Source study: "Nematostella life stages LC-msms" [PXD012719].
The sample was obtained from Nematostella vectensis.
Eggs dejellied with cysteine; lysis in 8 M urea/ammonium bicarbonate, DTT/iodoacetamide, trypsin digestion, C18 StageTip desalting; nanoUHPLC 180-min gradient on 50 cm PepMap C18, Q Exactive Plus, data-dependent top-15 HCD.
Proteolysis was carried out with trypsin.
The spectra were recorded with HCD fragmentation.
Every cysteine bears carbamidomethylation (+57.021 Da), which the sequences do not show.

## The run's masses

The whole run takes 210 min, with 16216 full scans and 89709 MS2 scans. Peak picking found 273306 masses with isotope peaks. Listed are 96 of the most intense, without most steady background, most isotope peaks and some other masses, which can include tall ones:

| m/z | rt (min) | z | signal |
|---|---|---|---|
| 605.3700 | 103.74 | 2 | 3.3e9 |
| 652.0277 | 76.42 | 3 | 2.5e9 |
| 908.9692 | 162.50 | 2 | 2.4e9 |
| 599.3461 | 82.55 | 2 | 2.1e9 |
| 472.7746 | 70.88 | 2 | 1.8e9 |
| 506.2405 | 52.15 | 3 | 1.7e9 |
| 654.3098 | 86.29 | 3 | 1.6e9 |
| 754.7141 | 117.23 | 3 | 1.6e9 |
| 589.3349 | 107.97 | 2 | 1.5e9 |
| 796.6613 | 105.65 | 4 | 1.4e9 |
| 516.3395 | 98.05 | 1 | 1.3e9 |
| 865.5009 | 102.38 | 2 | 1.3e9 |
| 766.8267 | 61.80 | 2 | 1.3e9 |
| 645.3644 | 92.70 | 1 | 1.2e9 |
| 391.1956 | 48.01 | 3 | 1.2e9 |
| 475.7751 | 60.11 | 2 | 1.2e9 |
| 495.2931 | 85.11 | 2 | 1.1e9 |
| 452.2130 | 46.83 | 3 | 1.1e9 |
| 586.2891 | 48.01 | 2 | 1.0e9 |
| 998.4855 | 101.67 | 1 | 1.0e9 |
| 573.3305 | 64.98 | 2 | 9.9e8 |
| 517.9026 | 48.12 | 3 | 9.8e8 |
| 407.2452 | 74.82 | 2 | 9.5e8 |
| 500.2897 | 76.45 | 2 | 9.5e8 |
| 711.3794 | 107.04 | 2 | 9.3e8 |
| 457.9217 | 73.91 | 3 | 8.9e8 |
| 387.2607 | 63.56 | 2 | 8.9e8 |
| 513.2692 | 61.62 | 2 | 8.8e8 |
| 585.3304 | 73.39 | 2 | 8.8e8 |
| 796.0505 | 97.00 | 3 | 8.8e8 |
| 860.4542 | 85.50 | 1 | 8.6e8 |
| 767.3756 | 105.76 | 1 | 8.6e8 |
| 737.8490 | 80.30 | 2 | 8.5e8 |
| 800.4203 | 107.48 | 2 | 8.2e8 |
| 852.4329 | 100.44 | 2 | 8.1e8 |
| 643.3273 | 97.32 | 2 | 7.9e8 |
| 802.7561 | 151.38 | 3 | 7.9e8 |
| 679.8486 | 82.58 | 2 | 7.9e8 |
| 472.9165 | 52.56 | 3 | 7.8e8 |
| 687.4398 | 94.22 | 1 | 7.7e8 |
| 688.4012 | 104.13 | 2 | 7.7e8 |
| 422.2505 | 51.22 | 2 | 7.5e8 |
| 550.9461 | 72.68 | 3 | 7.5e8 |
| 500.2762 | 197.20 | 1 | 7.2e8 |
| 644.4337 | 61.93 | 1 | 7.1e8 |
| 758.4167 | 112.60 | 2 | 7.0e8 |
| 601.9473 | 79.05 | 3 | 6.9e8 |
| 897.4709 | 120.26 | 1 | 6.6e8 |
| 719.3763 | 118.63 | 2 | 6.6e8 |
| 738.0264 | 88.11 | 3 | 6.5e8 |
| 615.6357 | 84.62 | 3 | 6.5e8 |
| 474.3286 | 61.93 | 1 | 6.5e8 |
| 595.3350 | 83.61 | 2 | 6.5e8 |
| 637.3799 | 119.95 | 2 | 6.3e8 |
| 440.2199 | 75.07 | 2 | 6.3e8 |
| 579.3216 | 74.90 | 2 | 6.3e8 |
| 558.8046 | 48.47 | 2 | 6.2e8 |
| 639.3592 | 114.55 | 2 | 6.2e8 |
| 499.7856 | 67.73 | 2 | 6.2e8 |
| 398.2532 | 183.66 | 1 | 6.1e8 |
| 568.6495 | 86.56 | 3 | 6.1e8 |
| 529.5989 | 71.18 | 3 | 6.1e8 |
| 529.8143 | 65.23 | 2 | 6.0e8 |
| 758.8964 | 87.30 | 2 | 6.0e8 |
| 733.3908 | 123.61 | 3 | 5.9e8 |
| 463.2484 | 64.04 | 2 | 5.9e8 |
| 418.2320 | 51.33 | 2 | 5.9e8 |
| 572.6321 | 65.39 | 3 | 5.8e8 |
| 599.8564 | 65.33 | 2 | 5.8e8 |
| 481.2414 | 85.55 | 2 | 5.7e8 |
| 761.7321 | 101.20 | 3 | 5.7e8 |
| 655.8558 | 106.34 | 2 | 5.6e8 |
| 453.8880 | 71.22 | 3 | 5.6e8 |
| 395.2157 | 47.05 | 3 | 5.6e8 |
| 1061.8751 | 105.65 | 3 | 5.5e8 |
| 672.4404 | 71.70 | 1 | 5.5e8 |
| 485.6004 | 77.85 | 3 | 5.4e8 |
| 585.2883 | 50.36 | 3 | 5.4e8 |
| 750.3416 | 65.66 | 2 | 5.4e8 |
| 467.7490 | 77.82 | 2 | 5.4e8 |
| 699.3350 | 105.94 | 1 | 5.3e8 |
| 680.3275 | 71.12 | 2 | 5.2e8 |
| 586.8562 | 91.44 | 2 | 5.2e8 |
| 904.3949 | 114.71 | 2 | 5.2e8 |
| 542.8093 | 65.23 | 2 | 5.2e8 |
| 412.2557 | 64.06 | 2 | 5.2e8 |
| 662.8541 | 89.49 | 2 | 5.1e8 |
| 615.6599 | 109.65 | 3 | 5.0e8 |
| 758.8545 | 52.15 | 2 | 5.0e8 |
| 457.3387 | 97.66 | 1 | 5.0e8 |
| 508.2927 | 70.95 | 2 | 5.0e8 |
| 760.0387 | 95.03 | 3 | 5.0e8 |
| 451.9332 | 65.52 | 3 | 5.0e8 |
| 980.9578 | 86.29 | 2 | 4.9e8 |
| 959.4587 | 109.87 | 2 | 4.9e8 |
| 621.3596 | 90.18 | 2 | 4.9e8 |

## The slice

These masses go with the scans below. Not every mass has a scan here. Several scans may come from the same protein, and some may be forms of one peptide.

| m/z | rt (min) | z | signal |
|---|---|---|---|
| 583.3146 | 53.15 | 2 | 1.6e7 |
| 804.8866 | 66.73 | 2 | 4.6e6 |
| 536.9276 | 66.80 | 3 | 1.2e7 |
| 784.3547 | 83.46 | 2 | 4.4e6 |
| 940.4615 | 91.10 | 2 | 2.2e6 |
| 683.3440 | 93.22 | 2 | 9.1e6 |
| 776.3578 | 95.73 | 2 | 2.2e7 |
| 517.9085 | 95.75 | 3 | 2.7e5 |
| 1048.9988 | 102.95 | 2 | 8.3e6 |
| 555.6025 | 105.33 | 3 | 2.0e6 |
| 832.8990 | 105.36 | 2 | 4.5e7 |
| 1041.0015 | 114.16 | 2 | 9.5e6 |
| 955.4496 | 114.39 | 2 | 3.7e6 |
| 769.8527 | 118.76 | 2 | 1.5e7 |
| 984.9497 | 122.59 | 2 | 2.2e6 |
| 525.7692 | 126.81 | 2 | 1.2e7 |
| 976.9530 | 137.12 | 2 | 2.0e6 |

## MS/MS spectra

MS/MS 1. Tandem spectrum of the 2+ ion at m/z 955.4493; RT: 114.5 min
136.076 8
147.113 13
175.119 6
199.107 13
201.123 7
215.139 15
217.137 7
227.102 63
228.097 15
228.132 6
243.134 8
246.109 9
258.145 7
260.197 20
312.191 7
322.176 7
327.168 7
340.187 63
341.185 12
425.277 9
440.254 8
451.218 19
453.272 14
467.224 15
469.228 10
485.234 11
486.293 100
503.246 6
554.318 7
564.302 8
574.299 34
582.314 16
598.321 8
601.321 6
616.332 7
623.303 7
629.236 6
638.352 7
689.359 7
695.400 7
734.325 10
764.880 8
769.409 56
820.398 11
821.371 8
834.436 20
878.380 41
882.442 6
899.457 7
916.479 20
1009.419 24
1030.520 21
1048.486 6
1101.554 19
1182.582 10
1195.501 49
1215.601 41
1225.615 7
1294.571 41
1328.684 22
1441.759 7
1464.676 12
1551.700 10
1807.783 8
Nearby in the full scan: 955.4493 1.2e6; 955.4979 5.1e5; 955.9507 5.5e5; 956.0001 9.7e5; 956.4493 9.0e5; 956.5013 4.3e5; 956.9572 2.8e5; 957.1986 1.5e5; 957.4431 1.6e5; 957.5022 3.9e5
Peak identities: y10 = 1195.501; y8 = 878.380; y11 = 1294.571; y5 = 574.299; y9 = 1009.419; b3-H2O = 228.097; y1 = 147.113; b4-H2O = 341.185; y13 = 1464.676; b6-H2O = 485.234; y14 = 1551.700; y6 = 734.325; b3 = 246.109; b7-H2O = 598.321; internal LSG = 258.145; b7 = 616.332; b6 = 503.246
Best candidate: SASLSGIVWMGSCPSGWK
Est. probability: 0.99
Other possibilities: none found

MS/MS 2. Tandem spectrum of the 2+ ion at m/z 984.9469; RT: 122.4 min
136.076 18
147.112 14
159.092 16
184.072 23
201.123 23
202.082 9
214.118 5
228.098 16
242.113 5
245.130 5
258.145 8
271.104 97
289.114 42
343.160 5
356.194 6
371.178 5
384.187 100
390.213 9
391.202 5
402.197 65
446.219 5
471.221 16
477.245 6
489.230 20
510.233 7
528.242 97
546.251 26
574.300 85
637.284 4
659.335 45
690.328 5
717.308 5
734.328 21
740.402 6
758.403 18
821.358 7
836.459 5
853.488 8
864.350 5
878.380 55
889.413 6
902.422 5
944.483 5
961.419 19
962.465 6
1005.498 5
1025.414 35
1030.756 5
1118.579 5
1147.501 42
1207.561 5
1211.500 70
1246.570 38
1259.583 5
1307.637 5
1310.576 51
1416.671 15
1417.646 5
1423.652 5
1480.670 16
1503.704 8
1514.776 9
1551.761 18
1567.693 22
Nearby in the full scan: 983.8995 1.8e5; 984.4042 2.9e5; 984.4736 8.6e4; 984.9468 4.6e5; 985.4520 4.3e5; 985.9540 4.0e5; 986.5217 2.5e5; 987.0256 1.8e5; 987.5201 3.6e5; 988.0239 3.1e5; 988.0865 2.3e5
Relative to scan 1, this peptide measures about 59.00 Da heavier. Shared peaks include that scan's y1, y5, y6 and y8.
Peak identities: b4-H2O = 384.187; b6-H2O = 528.242; b3-H2O = 271.104; y5 = 574.300; y10 = 1211.500; b4 = 402.197; y8 = 878.380; y11 = 1310.576; b7 = 659.335; y10-CH4SO = 1147.501; b3 = 289.114; y11-CH4SO = 1246.570; y9 = 1025.414; b6 = 546.251; b2-H2O = 184.072; internal SL = 201.123; y14 = 1567.693; y6 = 734.328; b5 = 489.230; y9-CH4SO = 961.419; b8 = 758.403; b5-H2O = 471.221; Imm-W = 159.092; y13 = 1480.670; y13-CH4SO = 1416.671; y1 = 147.112; b2 = 202.082; y3 = 390.213; internal LSG = 258.145; y14-CH4SO = 1503.704; y7 = 821.358; y4 = 477.245; y12 = 1423.652; b9 = 944.483; internal PSG = 242.113; y6-NH3 = 717.308
Best candidate: (carb)-SASLSGIVWM(ox)GSCPSGWK
Est. probability: 0.90
Other possibilities: none found

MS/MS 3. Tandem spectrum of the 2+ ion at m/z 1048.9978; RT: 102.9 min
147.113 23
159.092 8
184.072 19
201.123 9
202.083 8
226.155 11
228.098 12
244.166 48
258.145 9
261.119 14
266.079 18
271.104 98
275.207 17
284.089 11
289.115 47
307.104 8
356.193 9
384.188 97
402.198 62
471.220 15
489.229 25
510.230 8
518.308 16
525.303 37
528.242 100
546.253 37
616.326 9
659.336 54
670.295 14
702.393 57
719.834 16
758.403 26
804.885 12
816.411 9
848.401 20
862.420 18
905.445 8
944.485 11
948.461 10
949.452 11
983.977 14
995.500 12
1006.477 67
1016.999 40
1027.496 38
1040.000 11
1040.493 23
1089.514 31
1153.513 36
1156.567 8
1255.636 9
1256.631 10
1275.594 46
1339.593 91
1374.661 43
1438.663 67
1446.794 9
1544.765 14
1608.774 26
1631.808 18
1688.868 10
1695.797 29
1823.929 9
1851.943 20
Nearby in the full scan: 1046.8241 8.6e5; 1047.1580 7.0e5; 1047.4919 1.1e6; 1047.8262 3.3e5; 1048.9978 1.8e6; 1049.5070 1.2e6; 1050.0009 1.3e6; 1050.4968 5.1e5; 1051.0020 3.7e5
Compared with scan 2, the neutral mass is about 128.10 Da heavier. Recurring here: that scan's b3, b4, b5, b6, b7, b8, b9 and y1. Shifted by that mass: scan 2's y3 to 518.308 (y4 here), y5 to 702.393 (y6 here), y6 to 862.420 (y7 here), y7 to 949.452 (y8 here), y8 to 1006.477 (y9 here).
Peak identities: b6-H2O = 528.242; b3-H2O = 271.104; b4-H2O = 384.188; y11 = 1339.593; y9 = 1006.477; y12 = 1438.663; b4 = 402.198; y6 = 702.393; b7 = 659.336; b3 = 289.115; y11-CH4SO = 1275.594; y12-CH4SO = 1374.661; parent-CH4SO 2+ = 1016.999; b6 = 546.253; y10 = 1153.513; y10-CH4SO = 1089.514; y15 = 1695.797; y14 = 1608.774; b8 = 758.403; b5 = 489.229; parent-NH3 2+ = 1040.493; y1 = 147.113; y15 2+ = 848.401; b2-H2O = 184.072; y7 = 862.420; y15-CH4SO = 1631.808; y2 = 275.207; y4 = 518.308; y12 2+ = 719.834; b5-H2O = 471.220; y11 2+ = 670.295; y18 2+ = 983.977; y14-CH4SO = 1544.765; a3 = 261.119; y14 2+ = 804.885; y8 = 949.452; parent-H2O 2+ = 1040.000; b9 = 944.485; y17 2+ = 948.461; internal SL = 201.123; internal LSG = 258.145; Imm-W = 159.092; b2 = 202.083
Best candidate: (carb)-SASLSGIVWM(ox)GSCPSGWKK
Est. probability: 0.90
Other possibilities: none found

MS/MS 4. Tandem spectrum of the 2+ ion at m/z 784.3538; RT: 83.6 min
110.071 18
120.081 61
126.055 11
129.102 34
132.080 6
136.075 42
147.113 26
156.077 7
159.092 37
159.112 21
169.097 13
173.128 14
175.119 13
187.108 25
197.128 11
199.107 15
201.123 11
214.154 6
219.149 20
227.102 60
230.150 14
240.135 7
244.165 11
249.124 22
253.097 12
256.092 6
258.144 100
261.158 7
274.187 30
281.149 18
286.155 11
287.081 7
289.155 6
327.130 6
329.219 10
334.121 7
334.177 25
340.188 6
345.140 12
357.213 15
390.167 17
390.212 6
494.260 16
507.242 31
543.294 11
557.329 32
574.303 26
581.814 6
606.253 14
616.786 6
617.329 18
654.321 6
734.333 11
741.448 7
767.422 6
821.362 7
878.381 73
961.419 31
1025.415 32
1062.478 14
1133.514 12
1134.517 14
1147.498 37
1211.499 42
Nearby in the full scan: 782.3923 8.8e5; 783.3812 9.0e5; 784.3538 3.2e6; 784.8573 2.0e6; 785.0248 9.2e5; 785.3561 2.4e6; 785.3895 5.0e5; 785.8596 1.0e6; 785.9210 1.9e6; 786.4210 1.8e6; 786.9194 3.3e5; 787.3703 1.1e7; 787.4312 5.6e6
Relative to scan 1, the neutral mass is about 342.19 Da lighter. The peaks in common include scan 1's y1, y5, y6 and y8.
Peak identities: b3 = 258.144; y8 = 878.381; y10 = 1211.499; Imm-W = 159.092; y10-CH4SO = 1147.498; y1-H2O = 129.102; y9 = 1025.415; y9-CH4SO = 961.419; y5 = 574.303; y1 = 147.113; b4 = 357.213; a3 = 230.150; y10 2+ = 606.253; y6 = 734.333; b5 = 543.294; a4 = 329.219; b3-H2O = 240.135; y7 = 821.362; y3 = 390.212
Best candidate: SGIVWM(ox)GSCPSGWK
Est. probability: 0.99
Other possibilities: none found

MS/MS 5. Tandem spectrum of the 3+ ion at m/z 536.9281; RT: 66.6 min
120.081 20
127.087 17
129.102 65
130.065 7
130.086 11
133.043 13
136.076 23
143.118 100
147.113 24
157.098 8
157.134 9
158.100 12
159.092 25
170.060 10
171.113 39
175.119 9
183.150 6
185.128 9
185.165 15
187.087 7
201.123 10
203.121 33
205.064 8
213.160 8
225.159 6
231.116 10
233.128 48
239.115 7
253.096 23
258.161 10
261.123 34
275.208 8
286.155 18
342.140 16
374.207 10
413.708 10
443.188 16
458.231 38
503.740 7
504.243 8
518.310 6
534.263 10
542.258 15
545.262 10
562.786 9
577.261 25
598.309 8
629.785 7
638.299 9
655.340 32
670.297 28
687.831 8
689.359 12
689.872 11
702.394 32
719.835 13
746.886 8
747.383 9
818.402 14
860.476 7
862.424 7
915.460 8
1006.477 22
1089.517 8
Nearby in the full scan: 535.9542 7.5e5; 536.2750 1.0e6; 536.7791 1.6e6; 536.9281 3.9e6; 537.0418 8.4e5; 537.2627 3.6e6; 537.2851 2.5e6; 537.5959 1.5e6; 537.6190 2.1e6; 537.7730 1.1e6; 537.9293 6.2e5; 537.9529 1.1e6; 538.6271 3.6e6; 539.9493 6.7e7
Relative to scan 3, the neutral mass is about 488.22 Da lighter. Recurring here: scan 3's y1, y2, y4, y6, y7, y9, y11 2+ and y12 2+. Moved by the same mass: scan 3's b7 to 171.113 (b2 here).
Peak identities: a2 = 143.118; y1-H2O = 129.102; b2 = 171.113; y6 = 702.394; y11 2+ = 670.297; y10 2+ = 577.261; Imm-W = 159.092; y1 = 147.113; y9 = 1006.477; y12 2+ = 719.835; Imm-C(cam) = 133.043; y1-NH3 = 130.086; y10-CH4SO 2+ = 545.262; y11-CH4SO 2+ = 638.299; y12-CH4SO 2+ = 687.831; y10-CH4SO = 1089.517; y2 = 275.208; y9 2+ isotope = 504.243; y9 2+ = 503.740; y7 = 862.424; y4 = 518.310
Best candidate: GIVWM(ox)GSCPSGWKK
Est. probability: 0.99
Other possibilities: none found

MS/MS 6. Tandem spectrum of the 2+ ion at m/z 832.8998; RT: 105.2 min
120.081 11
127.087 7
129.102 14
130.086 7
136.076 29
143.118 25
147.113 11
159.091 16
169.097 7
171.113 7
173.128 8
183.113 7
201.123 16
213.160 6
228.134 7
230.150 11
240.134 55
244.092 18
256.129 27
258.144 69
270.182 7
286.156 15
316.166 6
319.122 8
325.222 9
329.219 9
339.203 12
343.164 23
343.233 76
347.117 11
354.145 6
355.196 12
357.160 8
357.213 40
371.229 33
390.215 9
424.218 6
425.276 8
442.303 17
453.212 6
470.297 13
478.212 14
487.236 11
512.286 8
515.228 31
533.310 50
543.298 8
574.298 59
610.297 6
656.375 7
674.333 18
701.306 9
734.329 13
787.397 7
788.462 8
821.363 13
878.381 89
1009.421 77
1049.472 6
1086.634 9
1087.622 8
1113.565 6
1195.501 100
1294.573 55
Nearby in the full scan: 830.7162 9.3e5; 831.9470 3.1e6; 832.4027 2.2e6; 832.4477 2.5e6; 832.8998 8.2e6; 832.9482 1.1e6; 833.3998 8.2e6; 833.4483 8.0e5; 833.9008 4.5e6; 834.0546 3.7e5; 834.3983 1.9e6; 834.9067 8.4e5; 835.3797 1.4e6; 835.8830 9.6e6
Relative to scan 1, the neutral mass is about 245.10 Da lighter. The peaks in common include that scan's y1, y5, y6, y8, y9, y10 and y11. Shifted by that mass: that scan's b6 to 258.144 (b3 here), b7 to 371.229 (b4 here).
Peak identities: y10 = 1195.501; y8 = 878.381; y9 = 1009.421; a4 = 343.233; b3 = 258.144; y5 = 574.298; b3-H2O = 240.134; y11 = 1294.573; internal SGIV = 357.213; b4 = 371.229; internal GI-CO = 143.118; a5 = 442.303; Imm-W = 159.091; b2 = 201.123; internal VW = 286.156; y1-H2O = 129.102; b5 = 470.297; y7 = 821.363; y6 = 734.329; a3 = 230.150; y1 = 147.113; y3 = 390.215; a2 = 173.128; internal GI = 171.113; b2-H2O = 183.113; internal GIV = 270.182; b6 = 656.375; y1-NH3 = 130.086; internal IV = 213.160; y2-NH3 = 316.166
Best candidate: LSGIVWMGSCPSGWK
Est. probability: 0.99
Other possibilities: none found

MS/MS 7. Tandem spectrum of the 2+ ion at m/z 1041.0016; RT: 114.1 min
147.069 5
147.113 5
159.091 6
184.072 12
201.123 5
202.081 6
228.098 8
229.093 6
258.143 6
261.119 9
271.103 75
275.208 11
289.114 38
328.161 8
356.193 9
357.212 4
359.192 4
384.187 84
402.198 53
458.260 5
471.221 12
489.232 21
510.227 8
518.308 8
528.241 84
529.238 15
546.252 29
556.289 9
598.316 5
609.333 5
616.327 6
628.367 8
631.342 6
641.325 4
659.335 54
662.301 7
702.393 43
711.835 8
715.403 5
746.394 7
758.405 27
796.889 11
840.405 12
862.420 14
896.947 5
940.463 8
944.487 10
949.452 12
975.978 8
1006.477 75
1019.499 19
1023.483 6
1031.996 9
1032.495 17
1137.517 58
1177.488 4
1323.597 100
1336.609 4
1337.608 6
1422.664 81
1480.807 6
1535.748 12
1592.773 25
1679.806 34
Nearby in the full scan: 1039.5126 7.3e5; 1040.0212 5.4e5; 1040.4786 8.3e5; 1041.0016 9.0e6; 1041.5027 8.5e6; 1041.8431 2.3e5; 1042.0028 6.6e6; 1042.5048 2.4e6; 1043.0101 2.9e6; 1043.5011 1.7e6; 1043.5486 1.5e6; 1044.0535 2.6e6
Compared with scan 3, this peptide measures about 15.99 Da lighter. The peaks in common include scan 3's b9, y1, y2, y4, y6, y7, y8 and y9. Shifted by that mass, divided by the ion's charge: scan 3's y10 to 1137.517, y11 to 1323.597, y11 2+ to 662.301, y12 to 1422.664, y12 2+ to 711.835.
Peak identities: y11 = 1323.597; b4-H2O = 384.187; b6-H2O = 528.241; y12 = 1422.664; b3-H2O = 271.103; y9 = 1006.477; y10 = 1137.517; b7 = 659.335; b4 = 402.198; y6 = 702.393; b3 = 289.114; y15 = 1679.806; b6 = 546.252; b8 = 758.405; y14 = 1592.773; b5 = 489.232; parent-NH3 2+ = 1032.495; y7 = 862.420; y8 = 949.452; y13 = 1535.748; b5-H2O = 471.221; b2-H2O = 184.072; y15 2+ = 840.405; y2 = 275.208; y14 2+ = 796.889; b9 = 944.487; parent-H2O 2+ = 1031.996; internal PSGWK = 556.289; a3 = 261.119; y12 2+ = 711.835; y17 2+ = 940.463; y18 2+ = 975.978; y4 = 518.308; y11 2+ = 662.301; b2 = 202.081; Imm-W = 159.091; a7 = 631.342; internal LSG = 258.143; y1 = 147.113; y16 2+ = 896.947; internal SL = 201.123; b7-H2O = 641.325; internal SGIV = 357.212; internal ASLS = 359.192
Best candidate: (carb)-SASLSGIVWMGSCPSGWKK
Est. probability: 0.90
Other possibilities: none found

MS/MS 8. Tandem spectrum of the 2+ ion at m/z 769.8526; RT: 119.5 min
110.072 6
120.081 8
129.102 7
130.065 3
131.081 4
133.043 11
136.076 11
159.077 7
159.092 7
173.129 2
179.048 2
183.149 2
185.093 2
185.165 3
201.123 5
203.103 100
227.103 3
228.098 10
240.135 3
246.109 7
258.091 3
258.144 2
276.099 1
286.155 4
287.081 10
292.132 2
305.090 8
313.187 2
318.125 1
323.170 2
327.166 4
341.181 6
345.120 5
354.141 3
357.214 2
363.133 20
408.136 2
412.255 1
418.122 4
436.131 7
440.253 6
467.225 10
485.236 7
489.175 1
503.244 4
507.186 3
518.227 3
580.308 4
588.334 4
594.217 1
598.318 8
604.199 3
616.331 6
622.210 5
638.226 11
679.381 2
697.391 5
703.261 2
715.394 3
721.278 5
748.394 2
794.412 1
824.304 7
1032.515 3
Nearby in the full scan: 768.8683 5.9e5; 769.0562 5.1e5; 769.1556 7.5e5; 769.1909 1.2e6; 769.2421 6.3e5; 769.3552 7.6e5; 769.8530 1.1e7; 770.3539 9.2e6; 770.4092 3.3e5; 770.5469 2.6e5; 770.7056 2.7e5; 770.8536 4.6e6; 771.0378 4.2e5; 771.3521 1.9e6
Against scan 1, the neutral mass is about 371.19 Da lighter. Shared peaks include scan 1's b3, b6 and b7. Moved by the same mass: that scan's y5 to 203.103 (y2 here), y6 to 363.133 (y3 here), y8 to 507.186 (y5 here), y9 to 638.226 (y6 here), y10 to 824.304 (y7 here).
Peak identities: y2 = 203.103; y3 = 363.133; Imm-C(cam) = 133.043; y6 = 638.226; internal GSC-H2O = 287.081; b3-H2O = 228.098; b7-H2O = 598.318; internal GSC = 305.090; y7 = 824.304; internal MGSC = 436.131; b3 = 246.109; b2 = 159.077; Imm-W = 159.092; b6-H2O = 485.236; b4-H2O = 341.181; b7 = 616.331; internal SL = 201.123; b8-H2O = 697.391; y3-H2O = 345.120; internal VW = 286.155; a2 = 131.081; b6 = 503.244; a7 = 588.334; y5 = 507.186; internal CP = 258.091; b10 = 1032.515; internal LSG-H2O = 240.135; b8 = 715.394; internal SGIV = 357.214; internal LSG = 258.144; internal SL-CO = 173.129; y2-H2O = 185.093; internal MGS = 276.099; internal WM = 318.125; y5-H2O = 489.175
Best candidate: SASLSGIVWMGSCPS
Est. probability: 0.99
Other possibilities: none found

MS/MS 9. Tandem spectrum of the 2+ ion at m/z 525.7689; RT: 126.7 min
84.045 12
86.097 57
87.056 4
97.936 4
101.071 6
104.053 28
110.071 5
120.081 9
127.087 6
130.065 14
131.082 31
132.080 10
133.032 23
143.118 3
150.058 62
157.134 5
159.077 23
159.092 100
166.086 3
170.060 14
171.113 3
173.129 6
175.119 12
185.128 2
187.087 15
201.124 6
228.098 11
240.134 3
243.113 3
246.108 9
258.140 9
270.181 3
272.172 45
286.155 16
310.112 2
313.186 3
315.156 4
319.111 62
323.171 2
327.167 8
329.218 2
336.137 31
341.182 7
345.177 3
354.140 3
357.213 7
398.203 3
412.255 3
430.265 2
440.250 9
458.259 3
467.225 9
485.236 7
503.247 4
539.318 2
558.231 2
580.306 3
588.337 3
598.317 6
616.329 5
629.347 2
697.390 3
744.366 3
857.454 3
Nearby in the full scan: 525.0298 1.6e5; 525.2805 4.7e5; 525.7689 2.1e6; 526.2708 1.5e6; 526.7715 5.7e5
Against scan 8, the neutral mass is about 488.17 Da lighter. The peaks in common include scan 8's b2, b3, b6 and b7. Moved by the same mass: scan 8's y6 to 150.058 (y1 here), y7 to 336.137 (y2 here).
Peak identities: Imm-W = 159.092; y1 = 150.058; Imm-L/I = 86.097; a2 = 131.082; y2 = 336.137; Imm-M = 104.053; b2 = 159.077; internal VW = 286.155; b3-H2O = 228.098; b3 = 246.108; b6-H2O = 485.236; b4-H2O = 341.182; internal SGIV = 357.213; internal SL-CO = 173.129; b7-H2O = 598.317; internal SL = 201.124; b7 = 616.329; b6 = 503.247; b8-H2O = 697.390; internal SLSG = 345.177; internal GIV = 270.181; a7 = 588.337; internal GI = 171.113; internal GI-CO = 143.118
Best candidate: SASLSGIVWM
Est. probability: 0.99
Other possibilities: none found

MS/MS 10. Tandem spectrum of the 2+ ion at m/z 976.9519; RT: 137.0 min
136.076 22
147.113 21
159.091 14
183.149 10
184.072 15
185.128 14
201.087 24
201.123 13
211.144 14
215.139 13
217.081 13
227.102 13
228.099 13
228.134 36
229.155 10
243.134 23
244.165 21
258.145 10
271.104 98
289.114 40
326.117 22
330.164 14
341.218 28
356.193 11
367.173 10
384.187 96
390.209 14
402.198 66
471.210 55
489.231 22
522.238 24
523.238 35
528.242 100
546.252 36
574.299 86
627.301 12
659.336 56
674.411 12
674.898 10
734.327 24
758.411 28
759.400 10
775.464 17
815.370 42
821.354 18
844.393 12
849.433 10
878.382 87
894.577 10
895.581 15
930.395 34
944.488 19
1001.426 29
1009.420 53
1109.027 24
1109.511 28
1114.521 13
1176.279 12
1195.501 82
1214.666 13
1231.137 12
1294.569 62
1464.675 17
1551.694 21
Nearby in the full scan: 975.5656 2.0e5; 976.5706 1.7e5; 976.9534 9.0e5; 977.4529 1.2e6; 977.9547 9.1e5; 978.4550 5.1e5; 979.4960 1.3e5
Compared with scan 2, the neutral mass is about 15.99 Da lighter. Shared peaks include scan 2's b8, b9, y1, y3, y5, y6, y7 and y8. Moved by the same mass: scan 2's y9 to 1009.420, y10 to 1195.501, y11 to 1294.569, y13 to 1464.675, y14 to 1551.694.
Peak identities: b6-H2O = 528.242; b3-H2O = 271.104; b4-H2O = 384.187; y8 = 878.382; y5 = 574.299; y10 = 1195.501; b4 = 402.198; y11 = 1294.569; b7 = 659.336; y9 = 1009.420; b3 = 289.114; b6 = 546.252; b8 = 758.411; y6 = 734.327; b5 = 489.231; y14 = 1551.694; y1 = 147.113; b9 = 944.488; y7 = 821.354; y13 = 1464.675; b2-H2O = 184.072; y3 = 390.209; Imm-W = 159.091; internal SL = 201.123; internal LSG = 258.145
Best candidate: (carb)-SASLSGIVWMGSCPSGWK
Est. probability: 0.90
Other possibilities: none found

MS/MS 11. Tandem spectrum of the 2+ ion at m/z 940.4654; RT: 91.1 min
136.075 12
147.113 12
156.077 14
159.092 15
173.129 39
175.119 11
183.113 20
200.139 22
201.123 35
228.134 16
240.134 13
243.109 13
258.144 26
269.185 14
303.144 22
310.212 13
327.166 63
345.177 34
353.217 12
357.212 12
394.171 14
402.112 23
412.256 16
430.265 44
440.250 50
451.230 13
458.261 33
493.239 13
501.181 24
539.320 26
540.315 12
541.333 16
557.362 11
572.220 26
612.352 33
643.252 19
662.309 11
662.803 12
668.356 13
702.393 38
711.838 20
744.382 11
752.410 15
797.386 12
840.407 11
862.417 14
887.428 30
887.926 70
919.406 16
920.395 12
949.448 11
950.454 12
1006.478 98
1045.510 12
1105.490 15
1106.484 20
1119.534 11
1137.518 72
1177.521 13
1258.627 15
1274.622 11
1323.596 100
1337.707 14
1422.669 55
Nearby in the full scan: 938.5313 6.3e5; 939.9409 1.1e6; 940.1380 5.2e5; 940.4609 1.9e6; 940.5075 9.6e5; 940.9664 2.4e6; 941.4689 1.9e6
Against scan 7, the neutral mass is about 201.07 Da lighter. The peaks in common include scan 7's y8, y9, y10, y11, y11 2+, y12, y12 2+ and y15 2+. Shifted by that mass: scan 7's b4 to 201.123 (b2 here), b6 to 345.177 (b4 here), b7 to 458.261 (b5 here).
Peak identities: y11 = 1323.596; y9 = 1006.478; y10 = 1137.518; b4-H2O = 327.166; y12 = 1422.669; b5-H2O = 440.250; a5 = 430.265; a2 = 173.129; y6 = 702.393; b2 = 201.123; b4 = 345.177; b5 = 458.261; internal LSG = 258.144; b6-H2O = 539.320; b2-H2O = 183.113; y12 2+ = 711.838; Imm-W = 159.092; y7 = 862.417; internal LSG-H2O = 240.134; internal SGIV = 357.212; y1 = 147.113; y8 isotope = 950.454; y8 = 949.448; y11 2+ = 662.309; y15 2+ = 840.407
Best candidate: SLSGIVWMGSCPSGWKK
Est. probability: 0.95
Other possibilities: none found

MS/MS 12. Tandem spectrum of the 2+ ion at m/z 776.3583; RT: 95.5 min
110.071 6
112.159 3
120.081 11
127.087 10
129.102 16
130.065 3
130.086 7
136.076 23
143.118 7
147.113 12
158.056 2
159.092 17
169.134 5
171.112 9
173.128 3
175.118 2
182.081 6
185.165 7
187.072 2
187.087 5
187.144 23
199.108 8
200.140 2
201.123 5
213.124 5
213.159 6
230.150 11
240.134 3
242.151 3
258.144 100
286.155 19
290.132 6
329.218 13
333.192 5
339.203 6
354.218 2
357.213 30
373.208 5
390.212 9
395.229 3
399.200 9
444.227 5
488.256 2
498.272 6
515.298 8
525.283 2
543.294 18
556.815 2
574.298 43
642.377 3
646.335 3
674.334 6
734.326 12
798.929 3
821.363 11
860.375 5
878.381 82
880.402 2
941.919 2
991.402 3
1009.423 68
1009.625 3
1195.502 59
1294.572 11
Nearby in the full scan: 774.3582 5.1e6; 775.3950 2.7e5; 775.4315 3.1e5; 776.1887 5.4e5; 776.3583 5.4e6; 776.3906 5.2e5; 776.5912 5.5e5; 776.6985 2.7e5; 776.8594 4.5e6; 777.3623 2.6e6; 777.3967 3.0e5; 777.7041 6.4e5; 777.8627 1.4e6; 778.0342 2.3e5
Against scan 4, the neutral mass is about 15.99 Da lighter. The peaks in common include scan 4's b4, b5, y1, y3, y5, y6, y7 and y8. Moved by the same mass: that scan's y9 to 1009.423, y10 to 1195.502.
Peak identities: b3 = 258.144; y8 = 878.381; y9 = 1009.423; y10 = 1195.502; y5 = 574.298; b4 = 357.213; internal VW = 286.155; b5 = 543.294; Imm-W = 159.092; y1-H2O = 129.102; a4 = 329.218; y1 = 147.113; y6 = 734.326; y11 = 1294.572; a3 = 230.150; y7 = 821.363; y3 = 390.212; internal GI = 171.112; a5 = 515.298; y1-NH3 = 130.086; internal GI-CO = 143.118; internal IV-CO = 185.165; b4-H2O = 339.203; internal IV = 213.159; b6 = 674.334; y8-H2O = 860.375; y2 = 333.192; y9-H2O = 991.402; a6 = 646.335; b3-H2O = 240.134; b5-H2O = 525.283
Best candidate: SGIVWMGSCPSGWK
Est. probability: 0.99
Other possibilities: none found

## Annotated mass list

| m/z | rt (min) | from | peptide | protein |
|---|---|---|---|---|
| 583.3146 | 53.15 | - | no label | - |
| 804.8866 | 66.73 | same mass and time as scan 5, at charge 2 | GIVWM(ox)GSCPSGWKK | v1g113166 (or a close relative) |
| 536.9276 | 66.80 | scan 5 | GIVWM(ox)GSCPSGWKK | v1g113166 (or a close relative) |
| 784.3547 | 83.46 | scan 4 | SGIVWM(ox)GSCPSGWK | v1g113166 (or a close relative) |
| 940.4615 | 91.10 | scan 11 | SLSGIVWMGSCPSGWKK | v1g113166 (or a close relative) |
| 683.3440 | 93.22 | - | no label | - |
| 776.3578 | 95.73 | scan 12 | SGIVWMGSCPSGWK | v1g113166 (or a close relative) |
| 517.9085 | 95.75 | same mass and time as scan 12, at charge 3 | SGIVWMGSCPSGWK | v1g113166 (or a close relative) |
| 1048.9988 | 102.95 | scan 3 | (carb)-SASLSGIVWM(ox)GSCPSGWKK | v1g113166 (or a close relative) |
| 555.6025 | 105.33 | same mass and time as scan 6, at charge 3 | LSGIVWMGSCPSGWK | v1g113166 (or a close relative) |
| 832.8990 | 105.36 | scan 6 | LSGIVWMGSCPSGWK | v1g113166 (or a close relative) |
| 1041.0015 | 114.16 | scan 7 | (carb)-SASLSGIVWMGSCPSGWKK | v1g113166 (or a close relative) |
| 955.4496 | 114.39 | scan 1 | SASLSGIVWMGSCPSGWK | v1g113166 (or a close relative) |
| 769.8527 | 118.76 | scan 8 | SASLSGIVWMGSCPS | v1g113166 (or a close relative) |
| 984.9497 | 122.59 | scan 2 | (carb)-SASLSGIVWM(ox)GSCPSGWK | v1g113166 (or a close relative) |
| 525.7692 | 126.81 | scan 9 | SASLSGIVWM | v1g113166 (or a close relative) |
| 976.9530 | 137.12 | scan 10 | (carb)-SASLSGIVWMGSCPSGWK | v1g113166 (or a close relative) |

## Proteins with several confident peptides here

- Scans 1, 2, 3, 4, 5, 6, 7, 8, 9, 10, 11 and 12: 8 peptides of N.vectensis toxin 1 5 (v1g113166, P0CH46). These scans cover residues 53-71 of its 85 residues. Each could also come from a close relative.